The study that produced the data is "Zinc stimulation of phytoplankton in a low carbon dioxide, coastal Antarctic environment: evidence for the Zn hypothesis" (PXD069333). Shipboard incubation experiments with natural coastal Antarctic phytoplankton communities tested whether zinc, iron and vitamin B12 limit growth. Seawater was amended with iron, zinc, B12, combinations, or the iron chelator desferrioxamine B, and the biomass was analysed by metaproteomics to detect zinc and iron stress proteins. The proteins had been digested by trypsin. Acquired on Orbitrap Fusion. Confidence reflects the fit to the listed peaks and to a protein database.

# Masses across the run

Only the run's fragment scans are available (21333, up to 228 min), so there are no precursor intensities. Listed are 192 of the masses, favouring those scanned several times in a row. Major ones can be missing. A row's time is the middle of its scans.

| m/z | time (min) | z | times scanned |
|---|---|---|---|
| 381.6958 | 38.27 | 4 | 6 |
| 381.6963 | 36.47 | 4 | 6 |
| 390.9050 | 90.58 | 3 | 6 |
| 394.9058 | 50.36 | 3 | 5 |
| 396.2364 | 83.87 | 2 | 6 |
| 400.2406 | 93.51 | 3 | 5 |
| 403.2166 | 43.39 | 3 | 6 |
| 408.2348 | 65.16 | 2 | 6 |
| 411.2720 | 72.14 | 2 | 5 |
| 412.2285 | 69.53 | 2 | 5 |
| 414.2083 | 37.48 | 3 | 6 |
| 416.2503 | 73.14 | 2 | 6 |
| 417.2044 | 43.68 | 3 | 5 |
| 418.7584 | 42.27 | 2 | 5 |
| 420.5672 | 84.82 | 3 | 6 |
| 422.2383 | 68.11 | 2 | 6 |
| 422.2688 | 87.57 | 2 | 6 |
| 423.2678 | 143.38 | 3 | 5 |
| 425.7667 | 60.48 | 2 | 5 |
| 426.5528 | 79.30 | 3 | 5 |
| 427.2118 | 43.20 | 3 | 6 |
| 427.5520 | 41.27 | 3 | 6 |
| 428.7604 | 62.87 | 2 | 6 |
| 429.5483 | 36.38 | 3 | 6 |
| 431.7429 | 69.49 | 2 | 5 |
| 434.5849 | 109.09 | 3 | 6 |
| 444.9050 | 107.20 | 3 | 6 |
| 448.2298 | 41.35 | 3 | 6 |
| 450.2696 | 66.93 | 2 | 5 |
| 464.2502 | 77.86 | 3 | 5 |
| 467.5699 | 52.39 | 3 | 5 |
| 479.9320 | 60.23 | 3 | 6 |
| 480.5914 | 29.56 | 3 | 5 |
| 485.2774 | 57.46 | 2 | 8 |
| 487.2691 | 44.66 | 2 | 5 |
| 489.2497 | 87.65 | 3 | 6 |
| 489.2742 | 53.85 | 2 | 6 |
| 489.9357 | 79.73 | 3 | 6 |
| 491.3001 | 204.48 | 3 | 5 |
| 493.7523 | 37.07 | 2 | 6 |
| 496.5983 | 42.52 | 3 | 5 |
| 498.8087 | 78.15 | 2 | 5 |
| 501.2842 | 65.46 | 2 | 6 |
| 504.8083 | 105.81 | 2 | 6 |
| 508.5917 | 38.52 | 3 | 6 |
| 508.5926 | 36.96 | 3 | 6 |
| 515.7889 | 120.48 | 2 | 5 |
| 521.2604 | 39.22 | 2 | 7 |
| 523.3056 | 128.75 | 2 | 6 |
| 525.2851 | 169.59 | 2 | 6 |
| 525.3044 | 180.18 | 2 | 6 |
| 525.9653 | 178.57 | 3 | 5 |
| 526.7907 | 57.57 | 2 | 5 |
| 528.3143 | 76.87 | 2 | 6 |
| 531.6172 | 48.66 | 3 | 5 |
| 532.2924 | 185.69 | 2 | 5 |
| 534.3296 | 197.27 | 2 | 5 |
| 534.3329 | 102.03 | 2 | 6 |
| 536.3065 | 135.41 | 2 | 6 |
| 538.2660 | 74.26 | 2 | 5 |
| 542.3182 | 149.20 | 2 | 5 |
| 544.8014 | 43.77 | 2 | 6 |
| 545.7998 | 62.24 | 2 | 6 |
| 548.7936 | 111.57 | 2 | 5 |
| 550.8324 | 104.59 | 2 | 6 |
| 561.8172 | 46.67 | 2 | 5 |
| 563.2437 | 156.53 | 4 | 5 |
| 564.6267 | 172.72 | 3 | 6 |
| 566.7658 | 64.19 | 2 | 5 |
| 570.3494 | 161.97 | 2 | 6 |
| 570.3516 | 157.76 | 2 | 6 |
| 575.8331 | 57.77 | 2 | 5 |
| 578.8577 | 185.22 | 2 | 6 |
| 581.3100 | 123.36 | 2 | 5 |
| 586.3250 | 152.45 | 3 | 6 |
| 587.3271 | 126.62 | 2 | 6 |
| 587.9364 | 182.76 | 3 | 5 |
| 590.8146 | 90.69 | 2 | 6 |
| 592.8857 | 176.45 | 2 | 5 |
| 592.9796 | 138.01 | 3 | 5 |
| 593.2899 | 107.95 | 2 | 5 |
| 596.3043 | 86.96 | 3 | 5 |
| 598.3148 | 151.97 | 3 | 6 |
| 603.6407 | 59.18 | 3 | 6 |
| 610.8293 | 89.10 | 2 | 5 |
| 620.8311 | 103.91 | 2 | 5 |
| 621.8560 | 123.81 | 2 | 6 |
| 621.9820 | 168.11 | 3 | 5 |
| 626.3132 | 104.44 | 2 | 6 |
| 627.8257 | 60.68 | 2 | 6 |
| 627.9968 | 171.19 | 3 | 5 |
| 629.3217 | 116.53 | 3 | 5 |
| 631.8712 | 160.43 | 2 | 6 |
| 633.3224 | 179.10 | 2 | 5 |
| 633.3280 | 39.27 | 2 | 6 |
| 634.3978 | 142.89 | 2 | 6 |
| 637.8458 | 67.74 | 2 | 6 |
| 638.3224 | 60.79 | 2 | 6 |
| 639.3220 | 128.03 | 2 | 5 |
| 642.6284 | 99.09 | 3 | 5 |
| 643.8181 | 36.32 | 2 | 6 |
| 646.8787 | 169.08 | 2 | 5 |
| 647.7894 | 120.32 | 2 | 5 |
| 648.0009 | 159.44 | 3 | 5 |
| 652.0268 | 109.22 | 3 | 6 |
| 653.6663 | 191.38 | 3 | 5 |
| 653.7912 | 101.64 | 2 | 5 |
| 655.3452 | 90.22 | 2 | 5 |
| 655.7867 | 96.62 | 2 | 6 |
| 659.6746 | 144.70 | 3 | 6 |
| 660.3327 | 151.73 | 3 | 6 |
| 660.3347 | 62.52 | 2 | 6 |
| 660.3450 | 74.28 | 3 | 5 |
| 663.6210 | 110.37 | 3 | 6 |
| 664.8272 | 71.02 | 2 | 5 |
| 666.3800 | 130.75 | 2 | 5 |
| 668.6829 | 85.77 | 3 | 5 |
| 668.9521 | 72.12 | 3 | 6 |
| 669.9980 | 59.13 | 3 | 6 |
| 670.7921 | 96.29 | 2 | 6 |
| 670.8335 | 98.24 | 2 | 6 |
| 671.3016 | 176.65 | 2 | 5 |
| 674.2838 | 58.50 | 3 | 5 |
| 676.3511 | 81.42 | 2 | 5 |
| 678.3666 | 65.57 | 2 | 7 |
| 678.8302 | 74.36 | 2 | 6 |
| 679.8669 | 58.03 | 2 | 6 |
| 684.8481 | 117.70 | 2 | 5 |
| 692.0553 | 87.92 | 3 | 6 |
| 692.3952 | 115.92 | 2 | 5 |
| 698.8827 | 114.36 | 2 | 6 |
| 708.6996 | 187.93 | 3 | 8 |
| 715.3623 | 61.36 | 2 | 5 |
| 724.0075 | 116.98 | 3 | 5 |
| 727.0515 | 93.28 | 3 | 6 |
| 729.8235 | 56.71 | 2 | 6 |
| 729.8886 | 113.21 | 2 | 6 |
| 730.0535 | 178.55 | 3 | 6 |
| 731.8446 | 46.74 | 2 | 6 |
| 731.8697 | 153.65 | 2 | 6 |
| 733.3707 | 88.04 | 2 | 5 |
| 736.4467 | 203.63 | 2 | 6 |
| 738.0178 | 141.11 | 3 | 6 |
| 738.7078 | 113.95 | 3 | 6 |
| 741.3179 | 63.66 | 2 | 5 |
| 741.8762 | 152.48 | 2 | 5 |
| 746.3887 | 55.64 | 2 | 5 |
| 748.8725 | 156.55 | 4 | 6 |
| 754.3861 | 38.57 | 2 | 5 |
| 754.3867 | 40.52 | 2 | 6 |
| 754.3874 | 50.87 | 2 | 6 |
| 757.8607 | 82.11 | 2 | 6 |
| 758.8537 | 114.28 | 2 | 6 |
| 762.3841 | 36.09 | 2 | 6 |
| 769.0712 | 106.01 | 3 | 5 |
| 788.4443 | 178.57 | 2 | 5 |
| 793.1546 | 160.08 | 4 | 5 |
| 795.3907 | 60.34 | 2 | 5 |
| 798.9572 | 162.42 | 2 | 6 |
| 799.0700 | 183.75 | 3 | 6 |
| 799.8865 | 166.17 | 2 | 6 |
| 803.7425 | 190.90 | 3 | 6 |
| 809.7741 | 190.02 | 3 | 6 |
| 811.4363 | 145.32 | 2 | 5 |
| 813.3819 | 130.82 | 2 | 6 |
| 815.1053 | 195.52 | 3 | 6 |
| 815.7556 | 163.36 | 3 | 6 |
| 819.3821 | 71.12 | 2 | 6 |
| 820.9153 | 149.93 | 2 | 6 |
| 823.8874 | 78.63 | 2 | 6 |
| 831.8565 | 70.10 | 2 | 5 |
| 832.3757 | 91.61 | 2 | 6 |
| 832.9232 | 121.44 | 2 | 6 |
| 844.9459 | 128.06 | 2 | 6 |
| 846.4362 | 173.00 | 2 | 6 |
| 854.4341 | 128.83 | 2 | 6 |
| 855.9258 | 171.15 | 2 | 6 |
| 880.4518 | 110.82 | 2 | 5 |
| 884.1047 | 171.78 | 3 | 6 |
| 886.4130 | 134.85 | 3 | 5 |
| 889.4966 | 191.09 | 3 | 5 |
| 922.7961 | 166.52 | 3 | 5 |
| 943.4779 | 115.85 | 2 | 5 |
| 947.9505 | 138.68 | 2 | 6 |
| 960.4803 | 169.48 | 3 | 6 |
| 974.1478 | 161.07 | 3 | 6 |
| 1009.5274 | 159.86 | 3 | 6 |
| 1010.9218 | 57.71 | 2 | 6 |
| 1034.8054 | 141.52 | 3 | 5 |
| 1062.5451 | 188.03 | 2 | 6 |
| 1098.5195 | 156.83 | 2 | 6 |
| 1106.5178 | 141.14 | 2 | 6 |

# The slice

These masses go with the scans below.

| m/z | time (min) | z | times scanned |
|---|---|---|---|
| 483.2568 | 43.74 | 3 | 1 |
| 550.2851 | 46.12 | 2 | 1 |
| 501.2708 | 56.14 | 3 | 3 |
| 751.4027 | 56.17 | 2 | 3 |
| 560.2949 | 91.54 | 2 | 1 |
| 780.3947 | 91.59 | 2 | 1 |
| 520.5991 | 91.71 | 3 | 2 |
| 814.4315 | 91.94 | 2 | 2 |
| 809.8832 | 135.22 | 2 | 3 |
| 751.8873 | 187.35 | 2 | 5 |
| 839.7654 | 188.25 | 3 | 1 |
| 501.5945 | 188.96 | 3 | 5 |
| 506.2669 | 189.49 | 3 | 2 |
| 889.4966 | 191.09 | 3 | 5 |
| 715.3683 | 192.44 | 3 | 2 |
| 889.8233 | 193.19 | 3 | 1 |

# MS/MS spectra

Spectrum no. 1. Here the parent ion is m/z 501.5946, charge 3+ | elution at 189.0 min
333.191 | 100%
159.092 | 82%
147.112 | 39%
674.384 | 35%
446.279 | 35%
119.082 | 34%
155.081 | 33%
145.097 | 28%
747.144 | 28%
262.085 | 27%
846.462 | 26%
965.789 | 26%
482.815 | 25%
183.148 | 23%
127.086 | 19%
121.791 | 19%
Candidate peptides:
1) TC[Carbamidomethyl]GPLQTALDLWK	0.99
Peaks accounted for: 127.09 [int GP-CO], 147.11 [y1], 155.08 [int GP], 159.09 [Imm-W], 262.09 [b2], 333.19 [y2], 446.28 [y3], 674.38 [y5], 846.46 [y7]

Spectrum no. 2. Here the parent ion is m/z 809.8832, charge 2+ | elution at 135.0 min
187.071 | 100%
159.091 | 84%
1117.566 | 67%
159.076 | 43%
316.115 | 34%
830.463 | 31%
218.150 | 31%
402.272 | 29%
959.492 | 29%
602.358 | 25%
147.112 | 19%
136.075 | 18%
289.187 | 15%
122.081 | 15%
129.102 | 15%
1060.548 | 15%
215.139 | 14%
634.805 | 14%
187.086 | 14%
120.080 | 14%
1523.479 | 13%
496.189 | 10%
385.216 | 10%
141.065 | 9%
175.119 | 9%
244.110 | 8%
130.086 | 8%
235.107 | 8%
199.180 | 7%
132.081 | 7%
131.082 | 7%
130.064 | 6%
Candidate peptides:
1) GEEWGTEDIAEIAAK	0.99
Peaks accounted for: 129.10 [y1-H2O], 130.09 [y1-NH3], 147.11 [y1], 159.08 [a2], 159.09 [Imm-W], 187.07 [b2], 218.15 [y2], 244.11 [int WG], 289.19 [y3], 316.12 [b3], 402.27 [y4], 602.36 [y6], 830.46 [y8], 959.49 [y9], 1060.55 [y10], 1117.57 [y11]

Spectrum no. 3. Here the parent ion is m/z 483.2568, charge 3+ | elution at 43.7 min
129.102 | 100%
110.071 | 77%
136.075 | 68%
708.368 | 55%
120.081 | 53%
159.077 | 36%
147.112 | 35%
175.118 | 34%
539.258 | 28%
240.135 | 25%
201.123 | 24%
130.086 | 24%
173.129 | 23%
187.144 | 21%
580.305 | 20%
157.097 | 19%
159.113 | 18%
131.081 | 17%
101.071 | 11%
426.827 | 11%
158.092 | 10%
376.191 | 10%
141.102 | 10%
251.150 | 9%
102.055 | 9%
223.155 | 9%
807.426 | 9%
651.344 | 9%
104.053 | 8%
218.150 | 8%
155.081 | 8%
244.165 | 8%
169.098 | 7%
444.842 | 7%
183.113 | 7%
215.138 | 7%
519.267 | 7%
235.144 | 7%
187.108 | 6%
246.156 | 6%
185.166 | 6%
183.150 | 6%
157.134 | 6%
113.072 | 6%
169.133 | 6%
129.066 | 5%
Candidate peptides: not identified

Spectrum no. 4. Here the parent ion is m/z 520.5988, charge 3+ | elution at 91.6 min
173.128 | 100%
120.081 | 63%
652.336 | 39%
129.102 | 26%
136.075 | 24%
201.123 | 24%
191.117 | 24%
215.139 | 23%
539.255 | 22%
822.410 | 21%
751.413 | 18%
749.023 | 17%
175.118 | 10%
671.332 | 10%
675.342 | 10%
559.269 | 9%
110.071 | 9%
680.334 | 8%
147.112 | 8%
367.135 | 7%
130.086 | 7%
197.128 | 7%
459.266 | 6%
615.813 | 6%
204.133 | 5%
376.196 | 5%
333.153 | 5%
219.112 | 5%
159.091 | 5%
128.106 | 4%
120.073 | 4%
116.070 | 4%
Candidate peptides:
1) SIELGGDHVLYSNR	0.99
Peaks accounted for: 110.07 [Imm-H], 136.08 [Imm-Y], 173.13 [a2], 175.12 [y1], 201.12 [b2], 367.14 [int GGDH], 376.20 [y3], 539.26 [y4], 559.27 [y10^2], 615.81 [y11^2], 652.34 [y5], 671.33 [y12-H2O^2], 680.33 [y12^2], 751.41 [y6]

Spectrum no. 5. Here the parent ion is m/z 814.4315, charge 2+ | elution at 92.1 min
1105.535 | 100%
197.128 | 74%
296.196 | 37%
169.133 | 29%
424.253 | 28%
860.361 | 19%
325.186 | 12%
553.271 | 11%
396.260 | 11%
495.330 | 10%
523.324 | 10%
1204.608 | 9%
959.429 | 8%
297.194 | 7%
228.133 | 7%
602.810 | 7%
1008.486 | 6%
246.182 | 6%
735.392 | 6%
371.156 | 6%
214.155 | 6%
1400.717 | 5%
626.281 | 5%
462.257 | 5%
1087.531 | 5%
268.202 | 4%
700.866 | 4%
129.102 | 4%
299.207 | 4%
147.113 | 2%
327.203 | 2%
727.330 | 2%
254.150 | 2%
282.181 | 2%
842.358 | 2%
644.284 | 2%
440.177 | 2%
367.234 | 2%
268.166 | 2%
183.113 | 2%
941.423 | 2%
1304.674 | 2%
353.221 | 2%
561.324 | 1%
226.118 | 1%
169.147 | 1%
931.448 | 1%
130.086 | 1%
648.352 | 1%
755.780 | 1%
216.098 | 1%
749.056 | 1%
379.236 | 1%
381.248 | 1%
Candidate peptides:
1) AGVPVVPGTDSSVTDVK	0.99
Peaks accounted for: 129.10 [y1-H2O], 130.09 [y1-NH3], 147.11 [y1], 169.13 [int VP-CO], 197.13 [int VP], 228.13 [b3], 246.18 [y2], 254.15 [int GVP], 296.20 [int VPV], 297.19 [a4], 325.19 [b4], 371.16 [int PGTD], 396.26 [a5], 424.25 [b5], 462.26 [y4], 495.33 [a6], 523.32 [b6], 553.27 [y11^2], 561.32 [y5], 602.81 [y12^2], 648.35 [y6], 700.87 [y14^2], 735.39 [y7], 1008.49 [y10], 1087.53 [y11-H2O], 1105.54 [y11], 1204.61 [y12], 1400.72 [y14]

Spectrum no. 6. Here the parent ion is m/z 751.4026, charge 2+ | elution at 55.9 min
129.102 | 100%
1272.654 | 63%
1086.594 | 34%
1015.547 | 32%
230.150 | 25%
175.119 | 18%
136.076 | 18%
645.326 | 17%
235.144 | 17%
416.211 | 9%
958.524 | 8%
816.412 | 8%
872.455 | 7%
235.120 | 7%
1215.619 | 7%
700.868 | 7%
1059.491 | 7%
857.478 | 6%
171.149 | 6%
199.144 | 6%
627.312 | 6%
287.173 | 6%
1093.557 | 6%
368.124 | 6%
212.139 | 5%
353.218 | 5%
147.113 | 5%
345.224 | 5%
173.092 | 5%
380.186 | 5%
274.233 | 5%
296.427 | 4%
Candidate peptides:
1) TKGEAGTGNIVEAVR	0.99
Peaks accounted for: 175.12 [y1], 212.14 [b2-H2O], 230.15 [b2], 287.17 [b3], 345.22 [y3], 416.21 [b4], 627.31 [b7-H2O], 645.33 [b7], 700.87 [y14^2], 857.48 [y8], 958.52 [y9], 1015.55 [y10], 1086.59 [y11], 1215.62 [y12], 1272.65 [y13]

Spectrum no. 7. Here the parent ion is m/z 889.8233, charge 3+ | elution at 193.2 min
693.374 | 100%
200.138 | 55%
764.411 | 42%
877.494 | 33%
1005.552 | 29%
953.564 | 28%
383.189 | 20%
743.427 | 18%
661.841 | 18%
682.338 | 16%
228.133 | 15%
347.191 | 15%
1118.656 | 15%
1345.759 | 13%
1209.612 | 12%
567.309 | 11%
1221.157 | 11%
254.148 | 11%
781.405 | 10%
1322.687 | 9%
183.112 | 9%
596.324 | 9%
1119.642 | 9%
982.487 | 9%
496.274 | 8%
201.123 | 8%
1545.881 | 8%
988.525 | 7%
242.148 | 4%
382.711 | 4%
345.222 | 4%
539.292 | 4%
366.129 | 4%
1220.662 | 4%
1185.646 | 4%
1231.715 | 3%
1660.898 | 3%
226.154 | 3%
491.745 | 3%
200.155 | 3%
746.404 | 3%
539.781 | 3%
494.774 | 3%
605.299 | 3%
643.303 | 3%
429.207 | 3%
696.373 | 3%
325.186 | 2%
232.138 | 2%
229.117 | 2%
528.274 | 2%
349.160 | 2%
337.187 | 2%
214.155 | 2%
Candidate peptides:
1) NIPGVELANVN[Deamidated]SLNLLQLAPGGHLGR	0.80
2) NIPGVELAN[Deamidated]VNSLNLLQLAPGGHLGR	0.15
The peaks do not settle the modification site.
Peaks accounted for (best match): 183.11 [int SL-H2O], 200.14 [a2], 201.12 [int SL], 214.16 [int LQ-CO], 228.13 [b2], 229.12 [int VE], 232.14 [y2], 242.15 [int LQ], 254.15 [int PGV], 325.19 [b3], 345.22 [y3], 347.19 [y7^2], 349.16 [int PGGH], 382.71 [y8^2], 383.19 [int PGVE], 494.77 [y10-NH3^2], 496.27 [int PGVEL], 567.31 [int PGVELA], 596.32 [y6], 693.37 [y7], 764.41 [y8], 877.49 [y9], 988.53 [y10-NH3], 1005.55 [y10], 1209.61 [b12], 1220.66 [y24^2], 1221.16 [y24^2 13C], 1231.72 [y12], 1322.69 [b13], 1345.76 [y13], 1545.88 [y15], 1660.90 [y16]

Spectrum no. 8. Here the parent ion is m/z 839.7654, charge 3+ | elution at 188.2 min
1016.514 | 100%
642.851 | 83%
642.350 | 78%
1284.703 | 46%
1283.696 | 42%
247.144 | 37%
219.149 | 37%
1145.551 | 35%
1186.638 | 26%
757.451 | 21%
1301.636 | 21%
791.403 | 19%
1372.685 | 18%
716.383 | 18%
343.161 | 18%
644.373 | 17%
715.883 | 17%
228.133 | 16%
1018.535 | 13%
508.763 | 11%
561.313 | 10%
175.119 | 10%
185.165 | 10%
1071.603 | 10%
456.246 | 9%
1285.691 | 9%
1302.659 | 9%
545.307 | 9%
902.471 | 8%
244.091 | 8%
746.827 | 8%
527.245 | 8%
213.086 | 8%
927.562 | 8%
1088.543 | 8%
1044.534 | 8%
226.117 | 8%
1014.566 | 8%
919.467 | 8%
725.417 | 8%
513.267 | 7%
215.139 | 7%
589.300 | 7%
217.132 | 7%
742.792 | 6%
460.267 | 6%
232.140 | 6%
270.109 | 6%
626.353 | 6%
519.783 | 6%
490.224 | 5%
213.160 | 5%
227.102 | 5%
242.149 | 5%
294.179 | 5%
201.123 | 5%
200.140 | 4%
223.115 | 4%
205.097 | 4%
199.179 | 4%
Candidate peptides:
1) VLDGAVAVFDGVAGVEPQTETVWR at M+2	0.99
Peaks accounted for: 175.12 [y1], 185.17 [a2], 213.16 [b2], 228.13 [int GAV], 242.15 [int AVA], 244.09 [int DGA], 343.16 [int DGAV], 456.25 [b5], 460.27 [y3], 508.76 [y8^2], 561.31 [y4], 626.35 [b7], 725.42 [b8], 791.40 [y6], 919.47 [y7], 1016.51 [y8], 1044.53 [b11], 1145.55 [y9], 1301.64 [y11], 1372.69 [y12]

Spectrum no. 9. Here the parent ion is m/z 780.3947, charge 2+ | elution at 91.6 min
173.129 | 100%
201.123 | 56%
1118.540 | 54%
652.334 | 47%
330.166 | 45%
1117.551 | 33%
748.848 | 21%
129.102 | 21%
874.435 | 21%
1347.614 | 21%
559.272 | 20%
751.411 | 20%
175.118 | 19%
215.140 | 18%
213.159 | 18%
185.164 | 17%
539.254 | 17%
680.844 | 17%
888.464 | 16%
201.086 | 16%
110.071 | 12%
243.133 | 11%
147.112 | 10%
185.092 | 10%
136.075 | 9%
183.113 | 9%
The same neutral mass as scan 4, at another charge and at about the same time. Recurring here: that scan's b2, y1, y4, y5, y6 and y10^2.
Candidate peptides:
1) SIELGGDHVLYSNR	0.99
Peaks accounted for: 110.07 [Imm-H], 136.08 [Imm-Y], 173.13 [a2], 175.12 [y1], 183.11 [b2-H2O], 185.16 [int VL-CO], 201.12 [b2], 213.16 [int VL], 215.14 [int IE-CO], 243.13 [int IE], 330.17 [b3], 539.25 [y4], 559.27 [y10^2], 652.33 [y5], 751.41 [y6], 888.46 [y7], 1117.55 [y10]

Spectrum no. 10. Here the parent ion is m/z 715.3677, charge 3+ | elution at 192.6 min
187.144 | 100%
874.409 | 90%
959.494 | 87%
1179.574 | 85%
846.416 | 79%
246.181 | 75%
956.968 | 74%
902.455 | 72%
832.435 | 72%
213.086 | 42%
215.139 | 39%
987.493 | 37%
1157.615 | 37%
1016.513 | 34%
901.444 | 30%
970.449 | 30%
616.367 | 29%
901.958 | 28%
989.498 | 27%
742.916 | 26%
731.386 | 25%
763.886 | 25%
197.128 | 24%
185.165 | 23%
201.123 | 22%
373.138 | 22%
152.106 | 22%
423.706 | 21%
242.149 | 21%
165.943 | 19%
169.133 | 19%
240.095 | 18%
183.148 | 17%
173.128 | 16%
Candidate peptides: none found

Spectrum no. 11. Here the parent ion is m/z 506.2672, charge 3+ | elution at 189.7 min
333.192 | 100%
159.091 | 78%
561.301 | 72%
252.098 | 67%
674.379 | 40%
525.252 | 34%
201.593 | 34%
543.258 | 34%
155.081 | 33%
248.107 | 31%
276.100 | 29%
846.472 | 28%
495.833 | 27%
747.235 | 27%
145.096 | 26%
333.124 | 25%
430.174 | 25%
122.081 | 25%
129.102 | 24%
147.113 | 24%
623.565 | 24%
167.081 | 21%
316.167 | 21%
Against scan 1, the neutral mass is about 14.02 Da heavier. Recurring here: scan 1's y1, y2, y5 and y7. Shifted by that mass: scan 1's b2 to 276.10.
Candidate peptides:
1) TC[Propionamide]GPLQTALDLWK	0.70
Peaks accounted for: 129.10 [y1-H2O], 147.11 [y1], 155.08 [int GP], 159.09 [Imm-W], 248.11 [a2], 276.10 [b2], 316.17 [y2-NH3], 333.12 [b3], 333.19 [y2], 430.17 [b4], 525.25 [b5-H2O], 543.26 [b5], 561.30 [y4], 674.38 [y5], 846.47 [y7]

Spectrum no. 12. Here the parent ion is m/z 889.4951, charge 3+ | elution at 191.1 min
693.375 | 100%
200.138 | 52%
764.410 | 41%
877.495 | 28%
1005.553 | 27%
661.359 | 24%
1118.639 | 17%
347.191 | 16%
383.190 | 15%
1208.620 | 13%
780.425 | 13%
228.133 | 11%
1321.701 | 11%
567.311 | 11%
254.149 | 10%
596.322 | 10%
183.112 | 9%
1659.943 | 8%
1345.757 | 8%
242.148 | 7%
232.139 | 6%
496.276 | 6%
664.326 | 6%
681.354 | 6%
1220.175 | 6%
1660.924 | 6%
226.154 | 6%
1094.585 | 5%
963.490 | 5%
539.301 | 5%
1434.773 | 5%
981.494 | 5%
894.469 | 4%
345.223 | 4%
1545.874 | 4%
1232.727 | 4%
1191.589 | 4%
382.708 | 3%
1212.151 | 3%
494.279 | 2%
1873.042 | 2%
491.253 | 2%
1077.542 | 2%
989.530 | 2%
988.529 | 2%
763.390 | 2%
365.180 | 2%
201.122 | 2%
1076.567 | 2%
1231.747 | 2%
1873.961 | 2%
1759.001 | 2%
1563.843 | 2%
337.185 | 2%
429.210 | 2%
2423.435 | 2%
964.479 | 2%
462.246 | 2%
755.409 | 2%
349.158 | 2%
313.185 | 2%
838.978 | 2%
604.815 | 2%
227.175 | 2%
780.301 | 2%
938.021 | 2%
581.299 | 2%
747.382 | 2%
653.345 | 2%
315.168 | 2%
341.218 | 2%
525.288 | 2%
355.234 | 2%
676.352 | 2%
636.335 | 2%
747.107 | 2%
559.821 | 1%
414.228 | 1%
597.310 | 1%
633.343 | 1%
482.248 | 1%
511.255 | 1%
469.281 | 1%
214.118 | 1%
Candidate peptides:
1) NIPGVELANVNSLNLLQLAPGGHLGR	0.90
2) NIPGVEALNVNSLNLLQLAPGGHLGR	0.05
These differ by one swap of neighbours.
Peaks accounted for (best match): 183.11 [int SL-H2O], 200.14 [a2], 201.12 [int SL], 214.12 [int NV], 227.18 [int LL], 228.13 [b2], 232.14 [y2], 242.15 [int LQ], 254.15 [int PGV], 313.19 [int QLA], 341.22 [int LNL], 345.22 [y3], 347.19 [y7^2], 349.16 [int PGGH], 355.23 [int LLQ], 365.18 [b4-NH3], 382.71 [y8^2], 383.19 [int PGVE], 429.21 [int NSLN], 462.25 [int PGGHL], 496.28 [int PGVEL], 539.30 [y5], 559.82 [y11^2], 567.31 [int PGVELA], 596.32 [y6], 676.35 [y7-NH3], 693.38 [y7], 747.38 [y8-NH3], 764.41 [y8], 877.50 [y9], 988.53 [y10-NH3], 989.53 [b10-H2O], 1005.55 [y10], 1118.64 [y11], 1191.59 [b12-NH3], 1208.62 [b12], 1220.18 [y24^2], 1321.70 [b13], 1345.76 [y13], 1545.87 [y15], 1759.00 [y17], 1873.04 [y18]

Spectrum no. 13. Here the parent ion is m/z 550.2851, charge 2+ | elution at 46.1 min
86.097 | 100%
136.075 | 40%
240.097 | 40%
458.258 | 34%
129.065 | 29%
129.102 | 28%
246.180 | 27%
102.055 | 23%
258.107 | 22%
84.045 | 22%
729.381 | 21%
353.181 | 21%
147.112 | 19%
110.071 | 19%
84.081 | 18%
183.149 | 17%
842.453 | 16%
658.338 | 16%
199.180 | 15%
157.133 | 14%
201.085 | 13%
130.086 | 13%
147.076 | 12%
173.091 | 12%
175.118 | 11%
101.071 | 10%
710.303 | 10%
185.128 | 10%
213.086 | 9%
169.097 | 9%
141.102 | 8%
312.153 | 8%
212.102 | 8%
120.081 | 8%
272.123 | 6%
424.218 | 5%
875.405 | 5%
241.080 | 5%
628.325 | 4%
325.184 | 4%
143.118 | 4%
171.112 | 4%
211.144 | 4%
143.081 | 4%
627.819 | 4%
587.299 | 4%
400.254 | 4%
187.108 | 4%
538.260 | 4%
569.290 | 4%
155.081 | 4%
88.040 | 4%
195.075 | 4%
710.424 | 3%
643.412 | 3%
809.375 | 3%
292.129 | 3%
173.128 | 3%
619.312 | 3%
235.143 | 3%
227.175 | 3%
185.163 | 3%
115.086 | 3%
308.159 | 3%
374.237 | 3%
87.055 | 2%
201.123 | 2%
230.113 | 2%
Candidate peptides:
1) EQLAAEPDVK	0.99
Peaks accounted for: 84.05 [Imm-E-H2O], 84.08 [Imm-K-NH3], 86.10 [Imm-L/I], 88.04 [Imm-D], 101.07 [Imm-Q], 102.06 [a1], 115.09 [int AA-CO], 129.10 [y1-H2O], 130.09 [y1-NH3], 143.08 [int AA], 147.11 [y1], 157.13 [int LA-CO], 173.09 [int AE-CO], 185.13 [int LA], 201.09 [int AE], 213.09 [int PD], 230.11 [a2], 240.10 [b2-H2O], 241.08 [b2-NH3], 246.18 [y2], 258.11 [b2], 272.12 [int AAE], 312.15 [int PDV], 353.18 [b3-H2O], 424.22 [b4-H2O], 458.26 [y4], 569.29 [y5-H2O], 587.30 [y5], 658.34 [y6], 729.38 [y7], 842.45 [y8]

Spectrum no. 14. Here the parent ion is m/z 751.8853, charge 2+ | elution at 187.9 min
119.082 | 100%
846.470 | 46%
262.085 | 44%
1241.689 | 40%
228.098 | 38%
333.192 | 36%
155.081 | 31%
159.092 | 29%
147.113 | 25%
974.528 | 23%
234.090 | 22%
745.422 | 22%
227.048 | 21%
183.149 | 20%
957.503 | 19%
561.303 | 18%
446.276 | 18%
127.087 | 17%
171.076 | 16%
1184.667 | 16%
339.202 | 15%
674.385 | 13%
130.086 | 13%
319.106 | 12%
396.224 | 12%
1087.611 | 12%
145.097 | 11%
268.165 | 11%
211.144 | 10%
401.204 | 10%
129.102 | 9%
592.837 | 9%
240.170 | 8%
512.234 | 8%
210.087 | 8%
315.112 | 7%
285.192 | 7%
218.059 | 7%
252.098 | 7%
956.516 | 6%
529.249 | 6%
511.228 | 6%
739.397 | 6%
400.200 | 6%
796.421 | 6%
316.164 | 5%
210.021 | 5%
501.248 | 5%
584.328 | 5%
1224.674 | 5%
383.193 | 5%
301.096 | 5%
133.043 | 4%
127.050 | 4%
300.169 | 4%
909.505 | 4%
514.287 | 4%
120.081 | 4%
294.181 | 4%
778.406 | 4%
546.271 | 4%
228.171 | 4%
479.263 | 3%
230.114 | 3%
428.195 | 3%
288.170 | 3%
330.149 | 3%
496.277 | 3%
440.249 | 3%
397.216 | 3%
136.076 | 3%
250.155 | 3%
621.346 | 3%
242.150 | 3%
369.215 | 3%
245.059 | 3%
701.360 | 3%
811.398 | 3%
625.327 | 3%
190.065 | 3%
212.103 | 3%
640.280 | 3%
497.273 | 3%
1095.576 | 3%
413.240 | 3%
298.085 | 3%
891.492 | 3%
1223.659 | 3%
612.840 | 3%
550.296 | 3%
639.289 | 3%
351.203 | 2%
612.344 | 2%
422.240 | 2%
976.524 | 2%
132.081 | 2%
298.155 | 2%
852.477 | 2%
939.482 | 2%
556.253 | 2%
The same neutral mass as scan 1, at another charge. Shared peaks include scan 1's b2, y1, y2, y3, y5 and y7.
Candidate peptides:
1) TC[Carbamidomethyl]GPLQTALDLWK	0.99
Peaks accounted for: 127.09 [int GP-CO], 129.10 [y1-H2O], 130.09 [y1-NH3], 133.04 [Imm-C(cam)], 147.11 [y1], 155.08 [int GP], 159.09 [Imm-W], 183.15 [int PL-CO], 190.07 [int C[Carbamidomethyl]G-CO], 211.14 [int PL], 212.10 [int QT-H2O], 218.06 [int C[Carbamidomethyl]G], 230.11 [int QT], 234.09 [a2], 242.15 [int LQ], 262.09 [b2], 268.17 [int GPL], 300.17 [int LW], 301.10 [b3-H2O], 315.11 [int C[Carbamidomethyl]GP], 316.16 [y2-NH3], 319.11 [b3], 333.19 [y2], 339.20 [int PLQ], 396.22 [int GPLQ], 401.20 [int TALD], 413.24 [int ALDL], 428.20 [int C[Carbamidomethyl]GPL], 440.25 [int PLQT], 446.28 [y3], 501.25 [a5], 511.23 [b5-H2O], 529.25 [b5], 561.30 [y4], 584.33 [y10-NH3^2], 592.84 [y10^2], 612.34 [y11-H2O^2], 612.84 [y11-NH3^2], 621.35 [y11^2], 639.29 [b6-H2O], 640.28 [b6-NH3], 674.39 [y5], 701.36 [y12^2], 745.42 [y6], 846.47 [y7], 956.52 [y8-H2O], 957.50 [y8-NH3], 974.53 [y8], 1087.61 [y9], 1184.67 [y10], 1241.69 [y11]

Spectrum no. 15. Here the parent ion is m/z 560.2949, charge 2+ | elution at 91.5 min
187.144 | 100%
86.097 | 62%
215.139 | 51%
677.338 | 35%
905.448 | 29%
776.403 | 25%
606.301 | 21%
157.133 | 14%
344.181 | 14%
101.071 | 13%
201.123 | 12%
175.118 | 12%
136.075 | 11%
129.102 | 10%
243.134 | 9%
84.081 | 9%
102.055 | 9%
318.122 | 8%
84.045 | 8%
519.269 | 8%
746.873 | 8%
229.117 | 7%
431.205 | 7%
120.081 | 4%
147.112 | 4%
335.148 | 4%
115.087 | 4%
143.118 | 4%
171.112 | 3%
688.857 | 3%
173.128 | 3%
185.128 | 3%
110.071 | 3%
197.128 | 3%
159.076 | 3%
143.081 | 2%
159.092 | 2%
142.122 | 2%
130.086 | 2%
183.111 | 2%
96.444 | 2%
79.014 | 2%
Candidate peptides:
1) TLEVASALC[Carbamidomethyl]R	0.99
Peaks accounted for: 84.05 [Imm-E-H2O], 86.10 [Imm-L/I], 102.06 [Imm-E], 143.12 [int VA-CO], 157.13 [int AL-CO], 159.08 [int AS], 171.11 [int VA], 175.12 [y1], 185.13 [int AL], 187.14 [a2], 197.13 [b2-H2O], 201.12 [int EV-CO], 215.14 [b2], 229.12 [int EV], 243.13 [int LE], 318.12 [y2-NH3], 335.15 [y2], 344.18 [b3], 431.21 [y3-NH3], 519.27 [y4], 606.30 [y5], 677.34 [y6], 776.40 [y7], 905.45 [y8]

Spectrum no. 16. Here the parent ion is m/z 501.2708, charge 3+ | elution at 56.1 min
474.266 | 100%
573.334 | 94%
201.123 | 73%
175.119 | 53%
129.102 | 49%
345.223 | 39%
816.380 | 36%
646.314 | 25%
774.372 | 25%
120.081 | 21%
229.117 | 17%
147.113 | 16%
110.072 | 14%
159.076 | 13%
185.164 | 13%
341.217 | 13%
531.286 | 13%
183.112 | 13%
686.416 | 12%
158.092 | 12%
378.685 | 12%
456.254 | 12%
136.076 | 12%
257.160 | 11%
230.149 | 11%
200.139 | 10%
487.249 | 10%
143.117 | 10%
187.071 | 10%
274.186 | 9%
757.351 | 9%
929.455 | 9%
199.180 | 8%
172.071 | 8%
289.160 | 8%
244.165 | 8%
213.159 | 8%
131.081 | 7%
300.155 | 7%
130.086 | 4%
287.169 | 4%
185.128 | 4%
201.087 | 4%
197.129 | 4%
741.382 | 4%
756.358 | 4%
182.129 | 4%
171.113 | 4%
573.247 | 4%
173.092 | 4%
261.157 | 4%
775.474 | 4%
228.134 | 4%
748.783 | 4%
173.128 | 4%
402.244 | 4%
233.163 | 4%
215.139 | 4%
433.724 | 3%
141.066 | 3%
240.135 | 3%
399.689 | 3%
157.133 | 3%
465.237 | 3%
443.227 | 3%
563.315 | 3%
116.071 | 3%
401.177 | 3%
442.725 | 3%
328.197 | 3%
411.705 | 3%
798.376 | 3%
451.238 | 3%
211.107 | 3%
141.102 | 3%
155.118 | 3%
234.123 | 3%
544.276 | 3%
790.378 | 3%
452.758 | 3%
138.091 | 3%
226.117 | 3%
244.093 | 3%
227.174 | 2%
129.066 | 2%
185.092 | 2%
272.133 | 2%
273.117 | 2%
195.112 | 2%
Same neutral mass as scan 6, in a different charge state and at about the same time. Recurring here: that scan's b2, b3, y1 and y3.
Candidate peptides:
1) TKGEAGTGNIVEAVR	0.99
Peaks accounted for: 129.07 [int AG], 131.08 [int GT-CO], 141.07 [int GT-H2O], 143.12 [int AV-CO], 158.09 [y1-NH3], 159.08 [int GT], 171.11 [int AV], 172.07 [int GN], 173.09 [int EA-CO], 175.12 [y1], 185.16 [int IV-CO], 187.07 [int GE], 200.14 [int NI-CO], 201.09 [int EA], 201.12 [int VE-CO], 211.11 [int VE-H2O], 213.16 [int IV], 228.13 [int NI], 229.12 [int VE], 230.15 [b2], 257.16 [y2-NH3], 273.12 [int TGN], 274.19 [y2], 287.17 [b3], 300.16 [int VEA], 328.20 [y3-NH3], 345.22 [y3], 399.69 [b9-H2O^2], 456.25 [y4-H2O], 465.24 [b10^2], 474.27 [y4], 487.25 [b5], 544.28 [b6], 573.33 [y5], 686.42 [y6], 798.38 [b9-H2O], 816.38 [b9]

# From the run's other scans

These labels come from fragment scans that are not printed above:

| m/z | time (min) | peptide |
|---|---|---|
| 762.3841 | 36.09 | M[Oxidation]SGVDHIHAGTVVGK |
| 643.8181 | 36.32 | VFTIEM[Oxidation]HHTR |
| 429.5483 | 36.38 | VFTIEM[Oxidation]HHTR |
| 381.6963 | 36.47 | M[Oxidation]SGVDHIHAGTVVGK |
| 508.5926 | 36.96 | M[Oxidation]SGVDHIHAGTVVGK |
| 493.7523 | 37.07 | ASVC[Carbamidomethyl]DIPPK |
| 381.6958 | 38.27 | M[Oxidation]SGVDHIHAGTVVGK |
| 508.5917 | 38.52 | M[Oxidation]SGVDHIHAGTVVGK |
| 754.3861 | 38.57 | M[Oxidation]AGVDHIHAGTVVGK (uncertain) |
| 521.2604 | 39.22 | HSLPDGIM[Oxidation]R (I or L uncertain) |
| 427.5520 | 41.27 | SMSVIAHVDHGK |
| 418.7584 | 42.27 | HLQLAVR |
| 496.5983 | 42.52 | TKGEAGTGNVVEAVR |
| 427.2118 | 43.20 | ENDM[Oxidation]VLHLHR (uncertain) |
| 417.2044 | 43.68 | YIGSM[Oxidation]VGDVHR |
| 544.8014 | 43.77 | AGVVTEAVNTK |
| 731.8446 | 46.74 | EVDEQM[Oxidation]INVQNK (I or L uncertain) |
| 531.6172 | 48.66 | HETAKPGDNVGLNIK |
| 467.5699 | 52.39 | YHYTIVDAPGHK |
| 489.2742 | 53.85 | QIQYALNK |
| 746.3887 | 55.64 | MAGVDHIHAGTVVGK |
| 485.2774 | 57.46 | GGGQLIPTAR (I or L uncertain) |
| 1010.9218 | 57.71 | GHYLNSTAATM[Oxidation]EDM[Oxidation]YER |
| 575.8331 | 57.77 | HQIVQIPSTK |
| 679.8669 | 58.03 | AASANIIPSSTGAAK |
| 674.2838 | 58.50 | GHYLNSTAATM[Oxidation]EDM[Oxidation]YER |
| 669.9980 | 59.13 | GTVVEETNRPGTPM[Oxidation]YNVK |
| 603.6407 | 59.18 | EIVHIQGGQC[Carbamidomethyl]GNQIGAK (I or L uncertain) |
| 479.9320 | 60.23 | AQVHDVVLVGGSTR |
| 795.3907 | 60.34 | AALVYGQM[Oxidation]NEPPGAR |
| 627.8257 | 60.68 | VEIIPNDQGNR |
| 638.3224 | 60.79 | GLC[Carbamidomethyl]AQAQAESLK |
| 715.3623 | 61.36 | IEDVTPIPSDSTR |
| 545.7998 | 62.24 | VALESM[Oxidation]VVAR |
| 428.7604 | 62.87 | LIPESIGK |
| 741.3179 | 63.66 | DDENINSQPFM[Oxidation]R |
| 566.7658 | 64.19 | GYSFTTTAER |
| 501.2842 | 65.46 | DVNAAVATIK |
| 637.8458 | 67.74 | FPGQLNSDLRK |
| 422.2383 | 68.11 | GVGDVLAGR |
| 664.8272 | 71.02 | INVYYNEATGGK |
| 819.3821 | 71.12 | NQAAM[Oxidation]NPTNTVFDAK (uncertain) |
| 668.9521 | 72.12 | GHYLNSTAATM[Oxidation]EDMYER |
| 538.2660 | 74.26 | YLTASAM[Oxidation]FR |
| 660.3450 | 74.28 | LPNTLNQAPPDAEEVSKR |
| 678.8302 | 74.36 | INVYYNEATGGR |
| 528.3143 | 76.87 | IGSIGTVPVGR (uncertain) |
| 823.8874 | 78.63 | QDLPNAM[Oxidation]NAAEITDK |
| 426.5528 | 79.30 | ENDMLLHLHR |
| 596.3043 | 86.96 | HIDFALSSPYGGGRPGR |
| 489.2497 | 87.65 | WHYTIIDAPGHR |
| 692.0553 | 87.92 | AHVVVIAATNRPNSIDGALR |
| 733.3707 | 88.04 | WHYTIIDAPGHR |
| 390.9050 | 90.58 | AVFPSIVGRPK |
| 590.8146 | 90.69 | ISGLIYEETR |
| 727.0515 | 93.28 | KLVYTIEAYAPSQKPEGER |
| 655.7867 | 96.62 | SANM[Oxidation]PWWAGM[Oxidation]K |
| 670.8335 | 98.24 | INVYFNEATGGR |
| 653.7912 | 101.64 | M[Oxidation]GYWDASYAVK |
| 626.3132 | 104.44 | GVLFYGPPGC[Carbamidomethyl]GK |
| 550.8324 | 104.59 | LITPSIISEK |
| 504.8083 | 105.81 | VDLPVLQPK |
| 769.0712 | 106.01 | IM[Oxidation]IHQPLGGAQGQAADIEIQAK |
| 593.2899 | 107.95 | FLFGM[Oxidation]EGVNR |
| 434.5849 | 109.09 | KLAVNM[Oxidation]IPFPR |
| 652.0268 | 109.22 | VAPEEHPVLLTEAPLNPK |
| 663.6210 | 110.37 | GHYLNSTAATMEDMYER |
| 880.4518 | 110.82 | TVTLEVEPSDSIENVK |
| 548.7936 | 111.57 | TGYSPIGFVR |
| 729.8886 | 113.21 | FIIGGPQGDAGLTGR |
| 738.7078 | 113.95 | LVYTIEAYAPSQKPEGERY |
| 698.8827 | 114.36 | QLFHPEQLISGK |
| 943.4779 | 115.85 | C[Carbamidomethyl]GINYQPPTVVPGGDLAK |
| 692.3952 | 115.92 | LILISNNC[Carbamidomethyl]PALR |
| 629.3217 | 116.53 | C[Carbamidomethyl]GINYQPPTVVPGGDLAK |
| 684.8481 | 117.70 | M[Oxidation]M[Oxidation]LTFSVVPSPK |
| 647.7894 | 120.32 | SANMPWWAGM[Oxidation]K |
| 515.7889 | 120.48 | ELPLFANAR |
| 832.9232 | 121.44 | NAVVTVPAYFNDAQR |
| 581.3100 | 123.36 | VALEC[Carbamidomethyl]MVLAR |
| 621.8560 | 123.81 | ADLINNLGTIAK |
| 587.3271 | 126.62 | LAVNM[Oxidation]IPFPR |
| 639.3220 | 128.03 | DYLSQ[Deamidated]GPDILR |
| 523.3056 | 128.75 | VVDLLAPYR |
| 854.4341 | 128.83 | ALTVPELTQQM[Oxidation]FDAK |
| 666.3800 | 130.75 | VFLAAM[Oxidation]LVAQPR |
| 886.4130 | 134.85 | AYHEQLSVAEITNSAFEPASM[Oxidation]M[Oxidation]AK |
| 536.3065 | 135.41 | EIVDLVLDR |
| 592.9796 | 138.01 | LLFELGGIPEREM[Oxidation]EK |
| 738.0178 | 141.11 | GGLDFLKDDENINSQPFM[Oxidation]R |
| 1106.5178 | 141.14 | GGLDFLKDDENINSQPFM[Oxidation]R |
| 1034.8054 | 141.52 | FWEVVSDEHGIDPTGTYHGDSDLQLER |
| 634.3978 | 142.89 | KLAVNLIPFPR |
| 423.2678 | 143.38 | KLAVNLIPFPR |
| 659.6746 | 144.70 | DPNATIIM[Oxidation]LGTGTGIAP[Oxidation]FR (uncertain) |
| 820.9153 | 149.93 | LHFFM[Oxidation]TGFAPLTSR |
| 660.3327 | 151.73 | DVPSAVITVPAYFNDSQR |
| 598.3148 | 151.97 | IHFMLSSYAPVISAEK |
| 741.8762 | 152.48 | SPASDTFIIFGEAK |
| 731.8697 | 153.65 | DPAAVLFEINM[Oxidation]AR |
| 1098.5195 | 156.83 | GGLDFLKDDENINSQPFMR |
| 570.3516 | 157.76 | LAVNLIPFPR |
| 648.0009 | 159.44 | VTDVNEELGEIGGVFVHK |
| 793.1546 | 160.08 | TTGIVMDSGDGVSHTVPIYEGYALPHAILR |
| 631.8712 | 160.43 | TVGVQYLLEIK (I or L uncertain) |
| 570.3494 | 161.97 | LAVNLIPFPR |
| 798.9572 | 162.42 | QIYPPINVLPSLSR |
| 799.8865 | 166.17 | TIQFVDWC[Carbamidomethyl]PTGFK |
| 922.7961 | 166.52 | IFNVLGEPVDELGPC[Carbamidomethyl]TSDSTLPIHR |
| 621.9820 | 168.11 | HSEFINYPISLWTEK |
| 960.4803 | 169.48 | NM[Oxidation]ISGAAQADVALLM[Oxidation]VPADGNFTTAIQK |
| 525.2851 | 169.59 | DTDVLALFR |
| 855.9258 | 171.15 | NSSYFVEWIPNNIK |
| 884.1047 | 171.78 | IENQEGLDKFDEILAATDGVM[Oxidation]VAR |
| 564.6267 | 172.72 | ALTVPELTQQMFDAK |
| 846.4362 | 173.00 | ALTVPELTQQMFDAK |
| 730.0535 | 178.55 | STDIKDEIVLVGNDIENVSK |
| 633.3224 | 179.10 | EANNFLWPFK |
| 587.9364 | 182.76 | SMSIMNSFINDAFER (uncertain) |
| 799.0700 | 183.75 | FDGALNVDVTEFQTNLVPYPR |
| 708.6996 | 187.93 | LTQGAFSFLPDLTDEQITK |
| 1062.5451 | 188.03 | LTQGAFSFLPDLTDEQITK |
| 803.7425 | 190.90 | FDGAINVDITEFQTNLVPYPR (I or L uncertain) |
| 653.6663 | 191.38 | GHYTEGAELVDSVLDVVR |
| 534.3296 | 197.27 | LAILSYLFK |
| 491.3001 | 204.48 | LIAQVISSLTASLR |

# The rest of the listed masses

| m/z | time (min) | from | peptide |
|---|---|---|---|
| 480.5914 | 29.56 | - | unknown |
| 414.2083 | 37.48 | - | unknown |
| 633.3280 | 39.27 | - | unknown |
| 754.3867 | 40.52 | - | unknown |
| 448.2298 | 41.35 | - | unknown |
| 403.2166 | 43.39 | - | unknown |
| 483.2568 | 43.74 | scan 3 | unknown |
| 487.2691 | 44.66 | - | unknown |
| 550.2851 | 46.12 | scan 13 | EQLAAEPDVK |
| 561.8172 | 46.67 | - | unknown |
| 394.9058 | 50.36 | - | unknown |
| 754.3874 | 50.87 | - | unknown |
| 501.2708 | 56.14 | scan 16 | TKGEAGTGNIVEAVR |
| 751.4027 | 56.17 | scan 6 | TKGEAGTGNIVEAVR |
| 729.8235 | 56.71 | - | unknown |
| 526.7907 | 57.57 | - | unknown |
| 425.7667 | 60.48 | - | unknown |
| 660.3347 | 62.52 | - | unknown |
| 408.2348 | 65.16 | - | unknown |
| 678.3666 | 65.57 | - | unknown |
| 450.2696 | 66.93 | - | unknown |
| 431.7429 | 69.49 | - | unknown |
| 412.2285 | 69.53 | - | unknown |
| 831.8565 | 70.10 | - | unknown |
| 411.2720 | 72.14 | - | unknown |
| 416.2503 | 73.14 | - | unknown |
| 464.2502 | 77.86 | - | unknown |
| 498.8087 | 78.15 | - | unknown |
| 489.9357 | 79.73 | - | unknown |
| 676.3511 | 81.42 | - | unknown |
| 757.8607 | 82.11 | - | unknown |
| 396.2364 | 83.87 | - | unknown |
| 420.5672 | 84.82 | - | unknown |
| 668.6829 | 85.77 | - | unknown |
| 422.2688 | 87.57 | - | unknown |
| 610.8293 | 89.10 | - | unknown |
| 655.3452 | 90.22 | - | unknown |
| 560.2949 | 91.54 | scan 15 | TLEVASALC[Carbamidomethyl]R |
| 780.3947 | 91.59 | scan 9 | SIELGGDHVLYSNR |
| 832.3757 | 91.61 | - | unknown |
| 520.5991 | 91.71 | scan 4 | SIELGGDHVLYSNR |
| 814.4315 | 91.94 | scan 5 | AGVPVVPGTDSSVTDVK |
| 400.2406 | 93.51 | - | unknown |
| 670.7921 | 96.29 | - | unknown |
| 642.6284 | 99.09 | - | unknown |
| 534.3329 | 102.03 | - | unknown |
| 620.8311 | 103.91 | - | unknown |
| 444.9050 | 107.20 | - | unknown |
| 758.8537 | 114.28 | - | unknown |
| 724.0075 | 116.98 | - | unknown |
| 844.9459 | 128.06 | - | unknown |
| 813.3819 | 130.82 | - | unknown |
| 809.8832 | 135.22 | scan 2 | GEEWGTEDIAEIAAK |
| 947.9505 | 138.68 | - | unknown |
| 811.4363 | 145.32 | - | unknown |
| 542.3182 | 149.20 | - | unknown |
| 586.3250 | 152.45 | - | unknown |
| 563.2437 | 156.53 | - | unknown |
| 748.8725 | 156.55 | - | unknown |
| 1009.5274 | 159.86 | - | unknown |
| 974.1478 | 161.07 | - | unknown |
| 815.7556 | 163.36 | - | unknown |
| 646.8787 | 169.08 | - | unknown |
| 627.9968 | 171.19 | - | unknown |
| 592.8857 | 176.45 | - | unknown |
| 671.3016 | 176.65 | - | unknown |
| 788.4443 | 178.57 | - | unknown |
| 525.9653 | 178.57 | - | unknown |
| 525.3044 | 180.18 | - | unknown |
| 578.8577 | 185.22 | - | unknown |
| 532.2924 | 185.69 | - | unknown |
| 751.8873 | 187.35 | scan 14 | TC[Carbamidomethyl]GPLQTALDLWK |
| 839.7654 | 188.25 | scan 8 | VLDGAVAVFDGVAGVEPQTETVWR at M+2 |
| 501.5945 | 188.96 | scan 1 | TC[Carbamidomethyl]GPLQTALDLWK |
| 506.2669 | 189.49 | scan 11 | TC[Propionamide]GPLQTALDLWK (uncertain) |
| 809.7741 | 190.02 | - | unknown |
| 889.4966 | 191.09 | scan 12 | NIPGVELANVNSLNLLQLAPGGHLGR |
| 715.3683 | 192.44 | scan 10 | unknown |
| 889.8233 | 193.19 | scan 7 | NIPGVELANVN[Deamidated]SLNLLQLAPGGHLGR (site uncertain) |
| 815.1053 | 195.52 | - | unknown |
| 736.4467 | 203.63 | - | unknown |